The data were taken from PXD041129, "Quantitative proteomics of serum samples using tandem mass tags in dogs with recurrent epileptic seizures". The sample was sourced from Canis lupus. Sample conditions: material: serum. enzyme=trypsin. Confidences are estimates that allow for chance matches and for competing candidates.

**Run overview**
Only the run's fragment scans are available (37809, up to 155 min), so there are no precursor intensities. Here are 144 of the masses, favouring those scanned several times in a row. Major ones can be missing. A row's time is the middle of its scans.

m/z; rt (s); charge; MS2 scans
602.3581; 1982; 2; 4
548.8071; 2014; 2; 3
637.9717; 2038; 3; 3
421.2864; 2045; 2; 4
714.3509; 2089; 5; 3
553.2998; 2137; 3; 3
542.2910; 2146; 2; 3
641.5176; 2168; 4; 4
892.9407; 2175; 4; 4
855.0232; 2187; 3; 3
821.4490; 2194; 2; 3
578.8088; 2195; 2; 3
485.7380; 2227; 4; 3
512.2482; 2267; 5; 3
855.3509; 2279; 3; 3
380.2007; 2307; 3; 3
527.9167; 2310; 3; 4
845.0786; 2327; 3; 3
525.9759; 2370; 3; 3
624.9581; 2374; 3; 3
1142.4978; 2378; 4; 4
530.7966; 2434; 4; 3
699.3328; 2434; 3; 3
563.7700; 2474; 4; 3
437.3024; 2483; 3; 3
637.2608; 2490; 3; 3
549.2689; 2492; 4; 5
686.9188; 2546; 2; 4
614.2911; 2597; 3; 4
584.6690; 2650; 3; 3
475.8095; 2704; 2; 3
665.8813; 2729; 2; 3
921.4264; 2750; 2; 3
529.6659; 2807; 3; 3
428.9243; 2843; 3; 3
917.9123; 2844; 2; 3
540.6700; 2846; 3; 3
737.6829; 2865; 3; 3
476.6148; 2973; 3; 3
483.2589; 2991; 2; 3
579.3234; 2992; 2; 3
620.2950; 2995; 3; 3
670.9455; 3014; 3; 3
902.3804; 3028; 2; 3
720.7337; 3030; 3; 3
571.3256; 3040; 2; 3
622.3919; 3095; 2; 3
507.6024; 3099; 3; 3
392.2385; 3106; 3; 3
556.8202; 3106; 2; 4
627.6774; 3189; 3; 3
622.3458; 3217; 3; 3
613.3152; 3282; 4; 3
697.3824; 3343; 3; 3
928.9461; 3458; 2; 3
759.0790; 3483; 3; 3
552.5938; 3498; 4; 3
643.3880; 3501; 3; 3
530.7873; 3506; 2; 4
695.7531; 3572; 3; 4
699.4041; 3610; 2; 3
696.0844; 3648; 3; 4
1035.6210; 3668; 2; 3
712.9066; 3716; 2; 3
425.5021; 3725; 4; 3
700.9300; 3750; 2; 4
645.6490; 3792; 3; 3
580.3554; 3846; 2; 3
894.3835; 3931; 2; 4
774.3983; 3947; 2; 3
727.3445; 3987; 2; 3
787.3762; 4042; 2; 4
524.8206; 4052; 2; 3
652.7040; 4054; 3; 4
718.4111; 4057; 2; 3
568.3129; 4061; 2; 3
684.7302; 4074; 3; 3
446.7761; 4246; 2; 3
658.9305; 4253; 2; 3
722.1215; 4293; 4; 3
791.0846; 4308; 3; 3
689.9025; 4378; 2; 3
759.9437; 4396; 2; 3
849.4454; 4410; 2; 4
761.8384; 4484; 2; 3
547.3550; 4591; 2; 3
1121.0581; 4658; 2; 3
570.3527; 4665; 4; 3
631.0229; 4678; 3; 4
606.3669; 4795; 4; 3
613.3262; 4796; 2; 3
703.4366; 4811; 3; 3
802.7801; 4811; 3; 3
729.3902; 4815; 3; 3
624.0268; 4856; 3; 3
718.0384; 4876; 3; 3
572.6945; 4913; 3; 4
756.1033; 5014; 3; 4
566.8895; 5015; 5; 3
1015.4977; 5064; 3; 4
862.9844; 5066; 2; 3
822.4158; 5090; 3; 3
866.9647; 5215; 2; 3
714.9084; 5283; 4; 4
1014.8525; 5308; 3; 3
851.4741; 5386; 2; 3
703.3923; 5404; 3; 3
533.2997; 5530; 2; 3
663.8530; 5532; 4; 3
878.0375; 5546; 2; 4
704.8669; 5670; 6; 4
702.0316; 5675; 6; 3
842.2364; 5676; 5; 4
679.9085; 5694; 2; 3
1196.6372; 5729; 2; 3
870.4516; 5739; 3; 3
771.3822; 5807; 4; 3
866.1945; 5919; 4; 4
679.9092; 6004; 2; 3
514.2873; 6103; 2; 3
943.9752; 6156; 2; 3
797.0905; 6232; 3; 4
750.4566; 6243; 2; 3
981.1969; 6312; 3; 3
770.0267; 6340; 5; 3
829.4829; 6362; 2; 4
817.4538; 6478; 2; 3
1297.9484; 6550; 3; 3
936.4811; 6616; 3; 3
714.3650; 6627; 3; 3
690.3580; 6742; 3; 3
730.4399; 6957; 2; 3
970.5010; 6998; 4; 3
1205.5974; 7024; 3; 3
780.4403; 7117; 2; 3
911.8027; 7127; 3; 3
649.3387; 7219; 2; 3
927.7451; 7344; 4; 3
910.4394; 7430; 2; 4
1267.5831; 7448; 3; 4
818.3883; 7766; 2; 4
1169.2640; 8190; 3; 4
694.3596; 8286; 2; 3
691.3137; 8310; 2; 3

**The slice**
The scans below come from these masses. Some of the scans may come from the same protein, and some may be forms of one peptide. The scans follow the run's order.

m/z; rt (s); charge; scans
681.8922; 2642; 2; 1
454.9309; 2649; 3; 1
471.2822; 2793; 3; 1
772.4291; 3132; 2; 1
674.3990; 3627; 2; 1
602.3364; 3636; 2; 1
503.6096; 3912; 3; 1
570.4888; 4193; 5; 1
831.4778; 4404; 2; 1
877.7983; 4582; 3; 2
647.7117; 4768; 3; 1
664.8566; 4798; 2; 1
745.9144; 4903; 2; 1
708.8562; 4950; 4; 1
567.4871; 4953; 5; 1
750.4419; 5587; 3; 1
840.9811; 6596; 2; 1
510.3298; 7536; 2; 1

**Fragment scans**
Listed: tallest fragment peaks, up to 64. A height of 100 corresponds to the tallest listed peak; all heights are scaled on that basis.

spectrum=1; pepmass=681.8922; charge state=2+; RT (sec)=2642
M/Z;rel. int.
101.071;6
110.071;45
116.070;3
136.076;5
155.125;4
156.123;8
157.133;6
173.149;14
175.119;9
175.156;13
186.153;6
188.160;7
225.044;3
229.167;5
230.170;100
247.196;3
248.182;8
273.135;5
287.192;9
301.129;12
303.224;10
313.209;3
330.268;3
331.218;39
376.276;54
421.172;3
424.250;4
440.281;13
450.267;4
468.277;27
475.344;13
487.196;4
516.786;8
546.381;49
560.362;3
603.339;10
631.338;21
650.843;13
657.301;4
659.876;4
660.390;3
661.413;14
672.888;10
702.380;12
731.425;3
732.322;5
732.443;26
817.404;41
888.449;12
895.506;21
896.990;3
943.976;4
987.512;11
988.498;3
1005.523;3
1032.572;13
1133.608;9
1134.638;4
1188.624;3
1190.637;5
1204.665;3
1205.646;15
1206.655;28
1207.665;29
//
Proposed sequence: (+229.16)-THYADAVK(+229.16)
Conf.: 0.70
Other candidates: (+229.16)-TYHADAVK(+229.16), probability 0.05
Peak labels for the first candidate: 376.276 y(1)+ +K(+229.16) | 475.344 y(2)+ +V | 546.381 y(3)+ +A | 661.413 y(4)+ +D | 732.443 y(5)+ +A | 895.506 y(6)+ +Y | 1032.572 y(7)+ +H | 516.786 y(7)++ | 331.218 b(1)+ +(+229.16)-T | 468.277 b(2)+ +H | 631.338 b(3)+ +Y | 702.380 b(4)+ +A | 817.404 b(5)+ +D | 888.449 b(6)+ +A | 987.512 b(7)+ +V | 450.267 b(2)-H2O+ | 303.224 a(1)+ | 440.281 a(2)+ | 603.339 a(3)+ | 672.888 prec-H2O++ | 273.135 int HY-CO | 301.129 int HY | 421.172 int YADA | 487.196 int HYAD | 110.071 immonium H | 136.076 immonium Y | 230.170 cleaved tag

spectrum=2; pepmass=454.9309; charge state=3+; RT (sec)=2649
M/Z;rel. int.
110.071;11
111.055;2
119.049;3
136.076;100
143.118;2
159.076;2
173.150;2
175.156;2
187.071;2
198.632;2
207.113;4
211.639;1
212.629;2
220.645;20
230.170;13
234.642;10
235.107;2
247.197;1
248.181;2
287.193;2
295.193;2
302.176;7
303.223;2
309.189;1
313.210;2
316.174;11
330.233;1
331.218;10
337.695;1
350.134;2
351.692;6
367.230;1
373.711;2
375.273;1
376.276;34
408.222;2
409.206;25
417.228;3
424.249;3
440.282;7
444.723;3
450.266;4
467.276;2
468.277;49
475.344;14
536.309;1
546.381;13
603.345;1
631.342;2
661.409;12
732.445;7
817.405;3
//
Proposed sequence: (+229.16)-THYADAVK(+229.16)
Conf.: 0.55
Other candidates: (+229.16)-TYHADAVK(+229.16), probability 0.20
Peak labels for the first candidate: 376.276 y(1)+ +K(+229.16) | 475.344 y(2)+ +V | 546.381 y(3)+ +A | 661.409 y(4)+ +D | 732.445 y(5)+ +A | 331.218 b(1)+ +(+229.16)-T | 468.277 b(2)+ +H | 234.642 b(2)++ | 631.342 b(3)+ +Y | 316.174 b(3)++ | 351.692 b(4)++ +A | 817.405 b(5)+ +D | 409.206 b(5)++ | 444.723 b(6)++ +A | 450.266 b(2)-H2O+ | 303.223 a(1)+ | 440.282 a(2)+ | 603.345 a(3)+ | 159.076 int AD-CO | 187.071 int AD | 207.113 int YA-CO | 235.107 int YA | 350.134 int YAD | 110.071 immonium H | 136.076 immonium Y | 230.170 cleaved tag

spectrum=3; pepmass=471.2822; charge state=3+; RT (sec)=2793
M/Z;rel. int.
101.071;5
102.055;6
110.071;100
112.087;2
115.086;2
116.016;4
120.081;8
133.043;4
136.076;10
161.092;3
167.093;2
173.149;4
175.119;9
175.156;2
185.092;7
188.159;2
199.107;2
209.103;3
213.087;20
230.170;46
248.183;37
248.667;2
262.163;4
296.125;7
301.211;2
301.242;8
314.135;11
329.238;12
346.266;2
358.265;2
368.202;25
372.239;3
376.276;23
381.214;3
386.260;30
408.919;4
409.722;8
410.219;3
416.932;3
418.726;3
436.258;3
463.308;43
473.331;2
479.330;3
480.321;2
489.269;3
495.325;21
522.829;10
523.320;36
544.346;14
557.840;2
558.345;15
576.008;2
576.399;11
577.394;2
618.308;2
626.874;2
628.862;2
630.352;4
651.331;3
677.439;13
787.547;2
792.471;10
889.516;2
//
Proposed sequence: (+229.16)-VGHPDTLSK(+229.16)
Conf.: 0.99
Peak labels: 376.276 y(1)+ +K(+229.16) | 463.308 y(2)+ +S | 677.439 y(4)+ +TL | 792.471 y(5)+ +D | 889.516 y(6)+ +P | 329.238 b(1)+ +(+229.16)-V | 386.260 b(2)+ +G | 523.320 b(3)+ +H | 262.163 b(3)++ | 368.202 b(5)++ +PD | 418.726 b(6)++ +T | 436.258 y(6)-H2O++ | 409.722 b(6)-H2O++ | 301.242 a(1)+ | 358.265 a(2)+ | 495.325 a(3)+ | 185.092 int PD-CO | 213.087 int PD | 296.125 int PDT-H2O | 314.135 int PDT | 110.071 immonium H | 230.170 cleaved tag

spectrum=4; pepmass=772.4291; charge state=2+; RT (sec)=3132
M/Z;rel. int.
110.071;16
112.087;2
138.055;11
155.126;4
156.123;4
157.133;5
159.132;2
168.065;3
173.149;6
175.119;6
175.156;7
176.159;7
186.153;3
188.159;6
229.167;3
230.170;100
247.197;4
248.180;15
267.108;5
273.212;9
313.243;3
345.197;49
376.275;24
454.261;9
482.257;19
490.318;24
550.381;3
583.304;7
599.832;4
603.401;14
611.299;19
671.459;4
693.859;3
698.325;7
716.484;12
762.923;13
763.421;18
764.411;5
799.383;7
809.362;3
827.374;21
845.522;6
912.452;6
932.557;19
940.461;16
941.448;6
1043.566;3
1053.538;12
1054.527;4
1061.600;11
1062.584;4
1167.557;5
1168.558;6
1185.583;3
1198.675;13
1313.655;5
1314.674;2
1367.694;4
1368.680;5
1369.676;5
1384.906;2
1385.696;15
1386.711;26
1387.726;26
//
Proposed sequence: (+229.16)-DHESELLNK(+229.16) picked at isotope +1
Conf.: 0.99
Peak labels: 376.275 y(1)+ +K(+229.16) | 490.318 y(2)+ +N | 603.401 y(3)+ +L | 716.484 y(4)+ +L | 845.522 y(5)+ +E | 932.557 y(6)+ +S | 1061.600 y(7)+ +E | 1198.675 y(8)+ +H | 599.832 y(8)++ | 345.197 b(1)+ +(+229.16)-D | 482.257 b(2)+ +H | 611.299 b(3)+ +E | 698.325 b(4)+ +S | 827.374 b(5)+ +E | 940.461 b(6)+ +L | 1053.538 b(7)+ +L | 809.362 b(5)-H2O+ | 454.261 a(2)+ | 583.304 a(3)+ | 762.923 prec-H2O++ | 763.421 prec-NH3++ | 267.108 int HE | 110.071 immonium H | 230.170 cleaved tag

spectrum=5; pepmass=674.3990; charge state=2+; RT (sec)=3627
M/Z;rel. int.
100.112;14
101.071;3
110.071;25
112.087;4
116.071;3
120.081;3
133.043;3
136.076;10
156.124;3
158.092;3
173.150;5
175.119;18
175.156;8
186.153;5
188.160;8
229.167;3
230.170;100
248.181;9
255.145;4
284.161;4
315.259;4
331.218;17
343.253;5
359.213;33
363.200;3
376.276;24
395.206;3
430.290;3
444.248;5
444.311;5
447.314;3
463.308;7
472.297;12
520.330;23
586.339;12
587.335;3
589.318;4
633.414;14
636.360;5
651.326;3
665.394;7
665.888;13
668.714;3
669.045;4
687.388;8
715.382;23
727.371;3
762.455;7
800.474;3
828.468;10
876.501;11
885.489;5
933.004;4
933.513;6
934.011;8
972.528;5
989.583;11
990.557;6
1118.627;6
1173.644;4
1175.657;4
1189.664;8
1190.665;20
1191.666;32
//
Proposed sequence: (+229.16)-ELNELGSK(+229.16)
Conf.: 0.99
Peak labels: 376.276 y(1)+ +K(+229.16) | 463.308 y(2)+ +S | 520.330 y(3)+ +G | 633.414 y(4)+ +L | 762.455 y(5)+ +E | 876.501 y(6)+ +N | 989.583 y(7)+ +L | 359.213 b(1)+ +(+229.16)-E | 472.297 b(2)+ +L | 586.339 b(3)+ +N | 715.382 b(4)+ +E | 828.468 b(5)+ +L | 885.489 b(6)+ +G | 972.528 b(7)+ +S | 331.218 a(1)+ | 687.388 a(4)+ | 800.474 a(5)+ | 665.394 prec-H2O++ | 665.888 prec-NH3++ | 230.170 cleaved tag

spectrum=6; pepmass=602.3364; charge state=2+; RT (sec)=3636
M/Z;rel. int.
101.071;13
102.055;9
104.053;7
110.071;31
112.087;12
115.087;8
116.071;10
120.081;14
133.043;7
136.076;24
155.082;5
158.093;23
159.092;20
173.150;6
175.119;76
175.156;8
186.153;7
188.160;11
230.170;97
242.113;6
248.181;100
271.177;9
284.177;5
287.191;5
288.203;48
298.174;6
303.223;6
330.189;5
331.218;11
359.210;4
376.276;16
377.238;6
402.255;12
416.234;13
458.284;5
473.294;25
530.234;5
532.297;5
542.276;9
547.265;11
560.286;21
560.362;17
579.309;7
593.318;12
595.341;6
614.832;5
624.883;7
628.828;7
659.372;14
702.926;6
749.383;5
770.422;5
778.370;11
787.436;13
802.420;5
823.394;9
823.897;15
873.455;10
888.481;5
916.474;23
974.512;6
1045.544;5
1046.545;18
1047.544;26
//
Proposed sequence: (+229.16)-TAAWQEIR
Conf.: 0.99
Peak labels: 175.119 y(1)+ +R | 288.203 y(2)+ +I | 802.420 y(6)+ | 873.455 y(7)+ +A | 331.218 b(1)+ +(+229.16)-T | 402.255 b(2)+ +A | 473.294 b(3)+ +A | 659.372 b(4)+ +W | 787.436 b(5)+ +Q | 916.474 b(6)+ +E | 158.093 y(1)-NH3+ | 271.177 y(2)-NH3+ | 303.223 a(1)+ | 888.481 a(6)+ | 101.071 immonium Q | 102.055 immonium E | 112.087 immonium R-NH3 | 159.092 immonium W | 230.170 cleaved tag

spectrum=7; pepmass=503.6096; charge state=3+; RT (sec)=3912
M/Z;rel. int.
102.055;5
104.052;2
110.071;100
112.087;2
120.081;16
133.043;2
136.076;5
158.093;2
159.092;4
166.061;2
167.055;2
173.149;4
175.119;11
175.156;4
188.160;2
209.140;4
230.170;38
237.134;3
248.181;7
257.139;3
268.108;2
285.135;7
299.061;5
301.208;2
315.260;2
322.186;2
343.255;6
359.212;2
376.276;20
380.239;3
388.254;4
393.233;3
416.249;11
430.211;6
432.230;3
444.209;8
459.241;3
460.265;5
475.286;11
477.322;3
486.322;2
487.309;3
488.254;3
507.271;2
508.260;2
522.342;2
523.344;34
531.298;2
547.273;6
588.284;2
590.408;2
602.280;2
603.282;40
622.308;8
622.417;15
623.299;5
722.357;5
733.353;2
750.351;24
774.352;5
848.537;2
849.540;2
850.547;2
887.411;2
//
Proposed sequence: (+229.16)-EEDFHVFK(+229.16)
Conf.: 0.99
Peak labels: 376.276 y(1)+ +K(+229.16) | 523.344 y(2)+ +F | 622.417 y(3)+ +V | 380.239 y(4)++ +H | 359.212 b(1)+ +(+229.16)-E | 488.254 b(2)+ +E | 603.282 b(3)+ +D | 750.351 b(4)+ +F | 887.411 b(5)+ +H | 444.209 b(5)++ | 460.265 a(2)+ | 722.357 a(4)+ | 209.140 int HV-CO | 237.134 int HV | 257.139 int FH-CO | 285.135 int FH | 102.055 immonium E | 110.071 immonium H | 120.081 immonium F | 230.170 cleaved tag

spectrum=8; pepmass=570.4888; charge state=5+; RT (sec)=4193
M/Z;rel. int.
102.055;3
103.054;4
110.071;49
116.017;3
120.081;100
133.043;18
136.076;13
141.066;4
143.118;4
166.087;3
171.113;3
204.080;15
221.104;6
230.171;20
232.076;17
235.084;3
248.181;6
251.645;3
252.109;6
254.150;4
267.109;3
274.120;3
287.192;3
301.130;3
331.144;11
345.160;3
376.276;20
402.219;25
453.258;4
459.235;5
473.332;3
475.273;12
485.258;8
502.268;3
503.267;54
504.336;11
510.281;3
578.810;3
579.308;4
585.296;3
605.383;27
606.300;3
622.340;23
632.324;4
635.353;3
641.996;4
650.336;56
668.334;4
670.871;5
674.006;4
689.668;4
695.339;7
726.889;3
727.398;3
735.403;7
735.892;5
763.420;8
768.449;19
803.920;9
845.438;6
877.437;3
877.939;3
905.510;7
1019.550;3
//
Proposed sequence: (+229.16)-GDVFTC(+57.02)SVM(+15.99)HEALHNHYTQK(+229.16)
Conf.: 0.90
Peak labels: 376.276 y(1)+ +K(+229.16) | 504.336 y(2)+ +Q | 605.383 y(3)+ +T | 768.449 y(4)+ +Y | 905.510 y(5)+ +H | 453.258 y(5)++ | 1019.550 y(6)+ +N | 510.281 y(6)++ | 578.810 y(7)++ +H | 635.353 y(8)++ +L | 670.871 y(9)++ +A | 803.920 y(11)++ +HE | 877.437 y(12)++ +M(+15.99) | 585.296 y(12)+++ | 287.192 b(1)+ +(+229.16)-G | 402.219 b(2)+ +D | 845.438 y(12)-CH4SO++ | 252.109 int HN | 267.109 int HE | 301.130 int HY | 102.055 immonium E | 110.071 immonium H | 120.081 immonium F | 133.043 immonium C(cam) | 136.076 immonium Y | 230.171 cleaved tag | 579.308 y(7)++ isotope | 877.939 y(12)++ isotope

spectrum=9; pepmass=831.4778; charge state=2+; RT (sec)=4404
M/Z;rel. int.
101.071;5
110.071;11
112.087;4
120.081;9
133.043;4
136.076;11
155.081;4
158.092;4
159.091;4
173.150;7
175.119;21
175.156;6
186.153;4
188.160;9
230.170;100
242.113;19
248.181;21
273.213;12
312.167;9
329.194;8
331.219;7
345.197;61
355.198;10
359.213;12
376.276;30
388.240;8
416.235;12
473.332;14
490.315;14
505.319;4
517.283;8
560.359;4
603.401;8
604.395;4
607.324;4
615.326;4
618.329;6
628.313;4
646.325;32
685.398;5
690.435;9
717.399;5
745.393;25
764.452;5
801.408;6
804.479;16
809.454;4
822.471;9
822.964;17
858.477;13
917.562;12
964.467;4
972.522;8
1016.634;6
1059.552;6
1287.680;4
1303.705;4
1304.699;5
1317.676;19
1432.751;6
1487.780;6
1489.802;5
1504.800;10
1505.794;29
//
Proposed sequence: (+229.16)-DATEVINSLNK(+229.16)
Conf.: 0.99
Peak labels: 376.276 y(1)+ +K(+229.16) | 490.315 y(2)+ +N | 603.401 y(3)+ +L | 690.435 y(4)+ +S | 804.479 y(5)+ +N | 917.562 y(6)+ +I | 1016.634 y(7)+ +V | 345.197 b(1)+ +(+229.16)-D | 416.235 b(2)+ +A | 517.283 b(3)+ +T | 646.325 b(4)+ +E | 745.393 b(5)+ +V | 858.477 b(6)+ +I | 972.522 b(7)+ +N | 1059.552 b(8)+ +S | 628.313 b(4)-H2O+ | 388.240 a(2)+ | 618.329 a(4)+ | 717.399 a(5)+ | 822.471 prec-H2O++ | 822.964 prec-NH3++ | 230.170 cleaved tag

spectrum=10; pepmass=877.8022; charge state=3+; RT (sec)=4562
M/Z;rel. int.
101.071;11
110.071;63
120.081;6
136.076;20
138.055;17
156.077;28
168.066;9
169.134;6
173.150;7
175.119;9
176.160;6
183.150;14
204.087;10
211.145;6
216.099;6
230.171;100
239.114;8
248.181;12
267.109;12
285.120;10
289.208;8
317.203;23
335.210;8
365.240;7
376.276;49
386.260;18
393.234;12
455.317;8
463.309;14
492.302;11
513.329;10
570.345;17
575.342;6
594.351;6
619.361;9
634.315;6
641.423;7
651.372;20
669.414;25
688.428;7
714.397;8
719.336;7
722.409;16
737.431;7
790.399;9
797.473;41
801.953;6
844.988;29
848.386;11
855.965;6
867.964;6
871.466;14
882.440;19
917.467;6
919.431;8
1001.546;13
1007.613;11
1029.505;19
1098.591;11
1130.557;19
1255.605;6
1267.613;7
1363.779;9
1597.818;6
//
Proposed sequence: no reliable match

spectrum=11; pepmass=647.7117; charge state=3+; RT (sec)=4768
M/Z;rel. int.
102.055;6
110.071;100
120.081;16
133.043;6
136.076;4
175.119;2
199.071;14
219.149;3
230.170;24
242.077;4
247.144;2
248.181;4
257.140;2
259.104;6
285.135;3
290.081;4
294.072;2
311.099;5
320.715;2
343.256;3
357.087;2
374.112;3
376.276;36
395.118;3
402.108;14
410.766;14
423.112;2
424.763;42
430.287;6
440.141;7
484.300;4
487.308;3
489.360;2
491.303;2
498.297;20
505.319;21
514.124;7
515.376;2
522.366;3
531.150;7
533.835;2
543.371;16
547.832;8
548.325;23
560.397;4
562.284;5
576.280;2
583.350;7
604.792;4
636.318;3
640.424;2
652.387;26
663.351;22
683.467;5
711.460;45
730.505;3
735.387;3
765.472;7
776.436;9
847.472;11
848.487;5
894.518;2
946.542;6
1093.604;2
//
Proposed sequence: (+229.16)-LSIPAHFVALN(+0.98)GDK(+229.16)
Conf.: 0.99
Peak labels: 376.276 y(1)+ +K(+229.16) | 491.303 y(2)+ +D | 548.325 y(3)+ +G | 663.351 y(4)+ +N(+0.98) | 776.436 y(5)+ +L | 847.472 y(6)+ +A | 946.542 y(7)+ +V | 1093.604 y(8)+ +F | 343.256 b(1)+ +(+229.16)-L | 430.287 b(2)+ +S | 543.371 b(3)+ +I | 640.424 b(4)+ +P | 711.460 b(5)+ +A | 424.763 b(6)++ +H | 498.297 b(7)++ +F | 547.832 b(8)++ +V | 583.350 b(9)++ +A | 515.376 a(3)+ | 683.467 a(5)+ | 219.149 int FV-CO | 247.144 int FV | 257.140 int HF-CO | 285.135 int HF | 110.071 immonium H | 120.081 immonium F | 230.170 cleaved tag

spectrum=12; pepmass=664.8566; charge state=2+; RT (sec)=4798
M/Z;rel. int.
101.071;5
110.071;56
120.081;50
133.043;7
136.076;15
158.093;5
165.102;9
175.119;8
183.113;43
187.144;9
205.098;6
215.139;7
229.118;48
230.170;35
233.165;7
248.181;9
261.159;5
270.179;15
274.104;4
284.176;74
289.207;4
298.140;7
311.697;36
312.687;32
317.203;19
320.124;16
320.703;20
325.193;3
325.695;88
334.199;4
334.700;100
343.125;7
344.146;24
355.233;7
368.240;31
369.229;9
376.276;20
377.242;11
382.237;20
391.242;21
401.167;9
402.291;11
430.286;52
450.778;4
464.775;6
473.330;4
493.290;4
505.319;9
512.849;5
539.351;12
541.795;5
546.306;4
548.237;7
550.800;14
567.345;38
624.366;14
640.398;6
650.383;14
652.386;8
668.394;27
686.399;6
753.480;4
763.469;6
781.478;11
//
Proposed sequence: no confident match

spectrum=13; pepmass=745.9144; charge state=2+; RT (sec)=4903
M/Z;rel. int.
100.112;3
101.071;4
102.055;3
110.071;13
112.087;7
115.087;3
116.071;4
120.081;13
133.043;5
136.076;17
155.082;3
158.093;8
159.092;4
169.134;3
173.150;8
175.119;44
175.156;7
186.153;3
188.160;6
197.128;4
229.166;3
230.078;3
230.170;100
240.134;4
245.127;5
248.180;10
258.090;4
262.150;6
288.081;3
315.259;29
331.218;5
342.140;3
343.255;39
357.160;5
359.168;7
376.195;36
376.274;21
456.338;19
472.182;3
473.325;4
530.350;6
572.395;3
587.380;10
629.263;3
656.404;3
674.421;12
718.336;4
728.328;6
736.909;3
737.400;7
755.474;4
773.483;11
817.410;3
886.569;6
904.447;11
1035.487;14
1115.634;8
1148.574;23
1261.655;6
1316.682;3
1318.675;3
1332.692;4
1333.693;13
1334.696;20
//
Proposed sequence: (+229.16)-IIMSVLNDNSR
Conf.: 0.99
Peak labels: 175.119 y(1)+ +R | 262.150 y(2)+ +S | 376.195 y(3)+ +N | 817.410 y(7)+ | 904.447 y(8)+ +S | 1035.487 y(9)+ +M | 1148.574 y(10)+ +I | 343.255 b(1)+ +(+229.16)-I | 456.338 b(2)+ +I | 587.380 b(3)+ +M | 674.421 b(4)+ +S | 773.483 b(5)+ +V | 886.569 b(6)+ +L | 1115.634 b(8)+ +ND | 158.093 y(1)-NH3+ | 245.127 y(2)-NH3+ | 359.168 y(3)-NH3+ | 656.404 b(4)-H2O+ | 755.474 b(5)-H2O+ | 315.259 a(1)+ | 736.909 prec-H2O++ | 737.400 prec-NH3++ | 230.078 int ND | 112.087 immonium R-NH3 | 230.170 cleaved tag

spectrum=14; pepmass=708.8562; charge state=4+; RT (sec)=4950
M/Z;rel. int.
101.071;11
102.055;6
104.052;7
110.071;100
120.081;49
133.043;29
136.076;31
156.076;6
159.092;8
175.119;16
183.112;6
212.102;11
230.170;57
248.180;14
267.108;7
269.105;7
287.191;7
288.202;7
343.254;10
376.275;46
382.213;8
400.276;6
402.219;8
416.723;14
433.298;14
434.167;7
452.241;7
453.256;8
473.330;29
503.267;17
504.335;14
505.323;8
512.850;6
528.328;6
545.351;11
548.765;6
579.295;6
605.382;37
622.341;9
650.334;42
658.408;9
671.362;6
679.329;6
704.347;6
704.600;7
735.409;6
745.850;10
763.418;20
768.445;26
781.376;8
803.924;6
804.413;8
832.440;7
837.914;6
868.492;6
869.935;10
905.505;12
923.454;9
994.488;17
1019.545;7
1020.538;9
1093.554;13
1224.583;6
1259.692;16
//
Against scan 8, this peptide measures about 16.01 Da lighter. Shared peaks include that scan's y(1)+, y(2)+, y(3)+, y(4)+, y(5)+, y(5)++, y(6)+ and y(11)++.
Proposed sequence: (+229.16)-GDVFTC(+57.02)SVMHEALHNHYTQK(+229.16)
Conf.: 0.90
Peak labels: 376.275 y(1)+ +K(+229.16) | 504.335 y(2)+ +Q | 605.382 y(3)+ +T | 768.445 y(4)+ +Y | 905.505 y(5)+ +H | 453.256 y(5)++ | 1019.545 y(6)+ +N | 803.924 y(11)++ | 287.191 b(1)+ +(+229.16)-G | 402.219 b(2)+ +D | 704.347 prec-H2O++++ | 704.600 prec-NH3++++ | 101.071 immonium Q | 102.055 immonium E | 104.052 immonium M | 110.071 immonium H | 120.081 immonium F | 133.043 immonium C(cam) | 136.076 immonium Y | 230.170 cleaved tag

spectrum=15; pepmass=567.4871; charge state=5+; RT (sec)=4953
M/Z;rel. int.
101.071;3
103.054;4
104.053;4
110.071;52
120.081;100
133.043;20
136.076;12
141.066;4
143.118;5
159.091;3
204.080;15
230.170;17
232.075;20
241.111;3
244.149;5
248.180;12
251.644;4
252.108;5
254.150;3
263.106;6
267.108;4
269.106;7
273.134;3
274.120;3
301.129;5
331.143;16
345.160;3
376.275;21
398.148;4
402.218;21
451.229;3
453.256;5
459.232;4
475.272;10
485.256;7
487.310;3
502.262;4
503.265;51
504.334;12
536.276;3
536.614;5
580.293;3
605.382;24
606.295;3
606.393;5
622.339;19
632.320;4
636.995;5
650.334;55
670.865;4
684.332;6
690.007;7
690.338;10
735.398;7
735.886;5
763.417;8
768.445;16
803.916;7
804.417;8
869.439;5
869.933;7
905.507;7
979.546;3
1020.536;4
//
Proposed sequence: (+229.16)-GDVFTC(+57.02)SVMHEALHNHYTQK(+229.16) picked at isotope +1
Conf.: 0.98
Peak labels: 376.275 y(1)+ +K(+229.16) | 504.334 y(2)+ +Q | 605.382 y(3)+ +T | 768.445 y(4)+ +Y | 905.507 y(5)+ +H | 453.256 y(5)++ | 670.865 y(9)++ | 803.916 y(11)++ +HE | 536.276 y(11)+++ | 869.439 y(12)++ +M | 402.218 b(2)+ +(+229.16)-GD | 487.310 y(2)-NH3+ | 241.111 int MH-CO | 252.108 int HN | 267.108 int HE | 269.106 int MH | 273.134 int HY-CO | 301.129 int HY | 398.148 int MHE | 451.229 int HEAL | 101.071 immonium Q | 104.053 immonium M | 110.071 immonium H | 120.081 immonium F | 133.043 immonium C(cam) | 136.076 immonium Y | 230.170 cleaved tag | 536.614 y(11)+++ isotope | 804.417 y(11)++ isotope | 869.933 y(12)++ isotope

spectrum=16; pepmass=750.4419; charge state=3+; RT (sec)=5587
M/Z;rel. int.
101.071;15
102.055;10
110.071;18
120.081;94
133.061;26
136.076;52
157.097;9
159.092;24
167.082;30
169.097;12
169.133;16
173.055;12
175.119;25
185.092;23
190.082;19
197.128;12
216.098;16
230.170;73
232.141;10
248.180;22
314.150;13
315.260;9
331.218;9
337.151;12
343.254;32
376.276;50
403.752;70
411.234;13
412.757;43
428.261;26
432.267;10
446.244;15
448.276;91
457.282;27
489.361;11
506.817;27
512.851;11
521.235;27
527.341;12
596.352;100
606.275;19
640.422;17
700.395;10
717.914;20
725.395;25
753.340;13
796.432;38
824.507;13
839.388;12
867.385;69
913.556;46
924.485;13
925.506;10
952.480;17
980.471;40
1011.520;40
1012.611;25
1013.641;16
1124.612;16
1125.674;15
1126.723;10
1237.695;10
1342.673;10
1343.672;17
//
Proposed sequence: (+229.16)-IPSLTTAVLLSQAEPAPVGR
Conf.: 0.99
Peak labels: 175.119 y(1)+ +R | 232.141 y(2)+ +G | 428.261 y(4)+ +PV | 596.352 y(6)+ +PA | 725.395 y(7)+ +E | 796.432 y(8)+ +A | 924.485 y(9)+ +Q | 1011.520 y(10)+ +S | 1124.612 y(11)+ +L | 1237.695 y(12)+ +L | 343.254 b(1)+ +(+229.16)-I | 527.341 b(3)+ +PS | 640.422 b(4)+ +L | 913.556 b(7)+ +TTA | 411.234 y(4)-NH3+ | 824.507 b(6)-H2O+ | 315.260 a(1)+ | 101.071 immonium Q | 102.055 immonium E | 230.170 cleaved tag

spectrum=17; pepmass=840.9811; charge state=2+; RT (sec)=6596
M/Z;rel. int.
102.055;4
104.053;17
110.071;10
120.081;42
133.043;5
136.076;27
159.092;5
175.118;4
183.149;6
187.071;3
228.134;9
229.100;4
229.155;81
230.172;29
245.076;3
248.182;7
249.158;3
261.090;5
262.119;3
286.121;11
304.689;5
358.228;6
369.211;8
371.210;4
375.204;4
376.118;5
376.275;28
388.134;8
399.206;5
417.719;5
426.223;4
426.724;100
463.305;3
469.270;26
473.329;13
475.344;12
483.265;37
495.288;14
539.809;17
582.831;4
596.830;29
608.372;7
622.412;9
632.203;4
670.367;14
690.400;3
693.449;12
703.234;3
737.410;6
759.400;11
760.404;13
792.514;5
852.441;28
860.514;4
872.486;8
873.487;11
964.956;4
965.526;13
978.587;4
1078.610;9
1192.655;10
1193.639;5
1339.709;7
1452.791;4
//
Proposed sequence: (+229.16)-QHLEDILNFLPL
Conf.: 0.99
Peak labels: 229.155 y(2)+ +PL | 358.228 b(1)+ +(+229.16)-Q | 495.288 b(2)+ +H | 608.372 b(3)+ +L | 737.410 b(4)+ +E | 852.441 b(5)+ +D | 965.526 b(6)+ +I | 483.265 b(6)++ | 1078.610 b(7)+ +L | 539.809 b(7)++ | 1192.655 b(8)+ +N | 596.830 b(8)++ | 1339.709 b(9)+ +F | 670.367 b(9)++ | 228.134 int LN | 245.076 int ED | 262.119 int NF | 375.204 int LNF | 102.055 immonium E | 110.071 immonium H | 120.081 immonium F | 230.172 cleaved tag

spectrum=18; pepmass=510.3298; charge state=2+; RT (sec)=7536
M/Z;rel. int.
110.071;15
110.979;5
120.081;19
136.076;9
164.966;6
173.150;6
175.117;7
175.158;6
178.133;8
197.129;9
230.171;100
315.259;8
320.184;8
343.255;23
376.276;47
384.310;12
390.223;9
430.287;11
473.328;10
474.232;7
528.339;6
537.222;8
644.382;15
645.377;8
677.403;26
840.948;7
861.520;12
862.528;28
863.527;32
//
Proposed sequence: not identified

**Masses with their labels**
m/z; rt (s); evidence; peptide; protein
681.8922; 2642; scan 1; (+229.16)-THYADAVK(+229.16) (uncertain); -
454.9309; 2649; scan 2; (+229.16)-THYADAVK(+229.16) (uncertain); -
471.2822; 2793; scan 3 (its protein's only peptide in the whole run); (+229.16)-VGHPDTLSK(+229.16); S100A12 (rests on one peptide)
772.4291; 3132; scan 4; (+229.16)-DHESELLNK(+229.16) picked at isotope +1; Complement C2 (A0A8I3NQQ5)
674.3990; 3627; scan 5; (+229.16)-ELNELGSK(+229.16); Complement C2 (A0A8I3NQQ5)
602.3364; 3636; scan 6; (+229.16)-TAAWQEIR; Complement C2 (A0A8I3NQQ5)
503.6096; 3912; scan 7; (+229.16)-EEDFHVFK(+229.16); Complement C2 (A0A8I3NQQ5)
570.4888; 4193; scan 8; (+229.16)-GDVFTC(+57.02)SVM(+15.99)HEALHNHYTQK(+229.16); -
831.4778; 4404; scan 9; (+229.16)-DATEVINSLNK(+229.16); Complement C2 (A0A8I3NQQ5)
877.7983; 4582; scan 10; unknown; -
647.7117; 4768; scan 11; (+229.16)-LSIPAHFVALN(+0.98)GDK(+229.16); Complement C2 (A0A8I3NQQ5)
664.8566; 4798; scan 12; unknown; -
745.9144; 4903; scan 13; (+229.16)-IIMSVLNDNSR; Complement C2 (A0A8I3NQQ5)
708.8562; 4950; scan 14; (+229.16)-GDVFTC(+57.02)SVMHEALHNHYTQK(+229.16); -
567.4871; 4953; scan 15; (+229.16)-GDVFTC(+57.02)SVMHEALHNHYTQK(+229.16) picked at isotope +1; -
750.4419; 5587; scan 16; (+229.16)-IPSLTTAVLLSQAEPAPVGR; HGFAC
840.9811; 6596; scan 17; (+229.16)-QHLEDILNFLPL; Complement C2 (A0A8I3NQQ5)
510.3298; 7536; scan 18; unknown; -

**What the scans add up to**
- Scans 4, 5, 6, 7, 9, 11, 13 and 17: 8 peptides of Complement C2 (C2, A0A8I3NQQ5). These scans cover residues 302-309, 339-360, 396-403, 457-464, 637-659 and 773-784 of its 784 residues.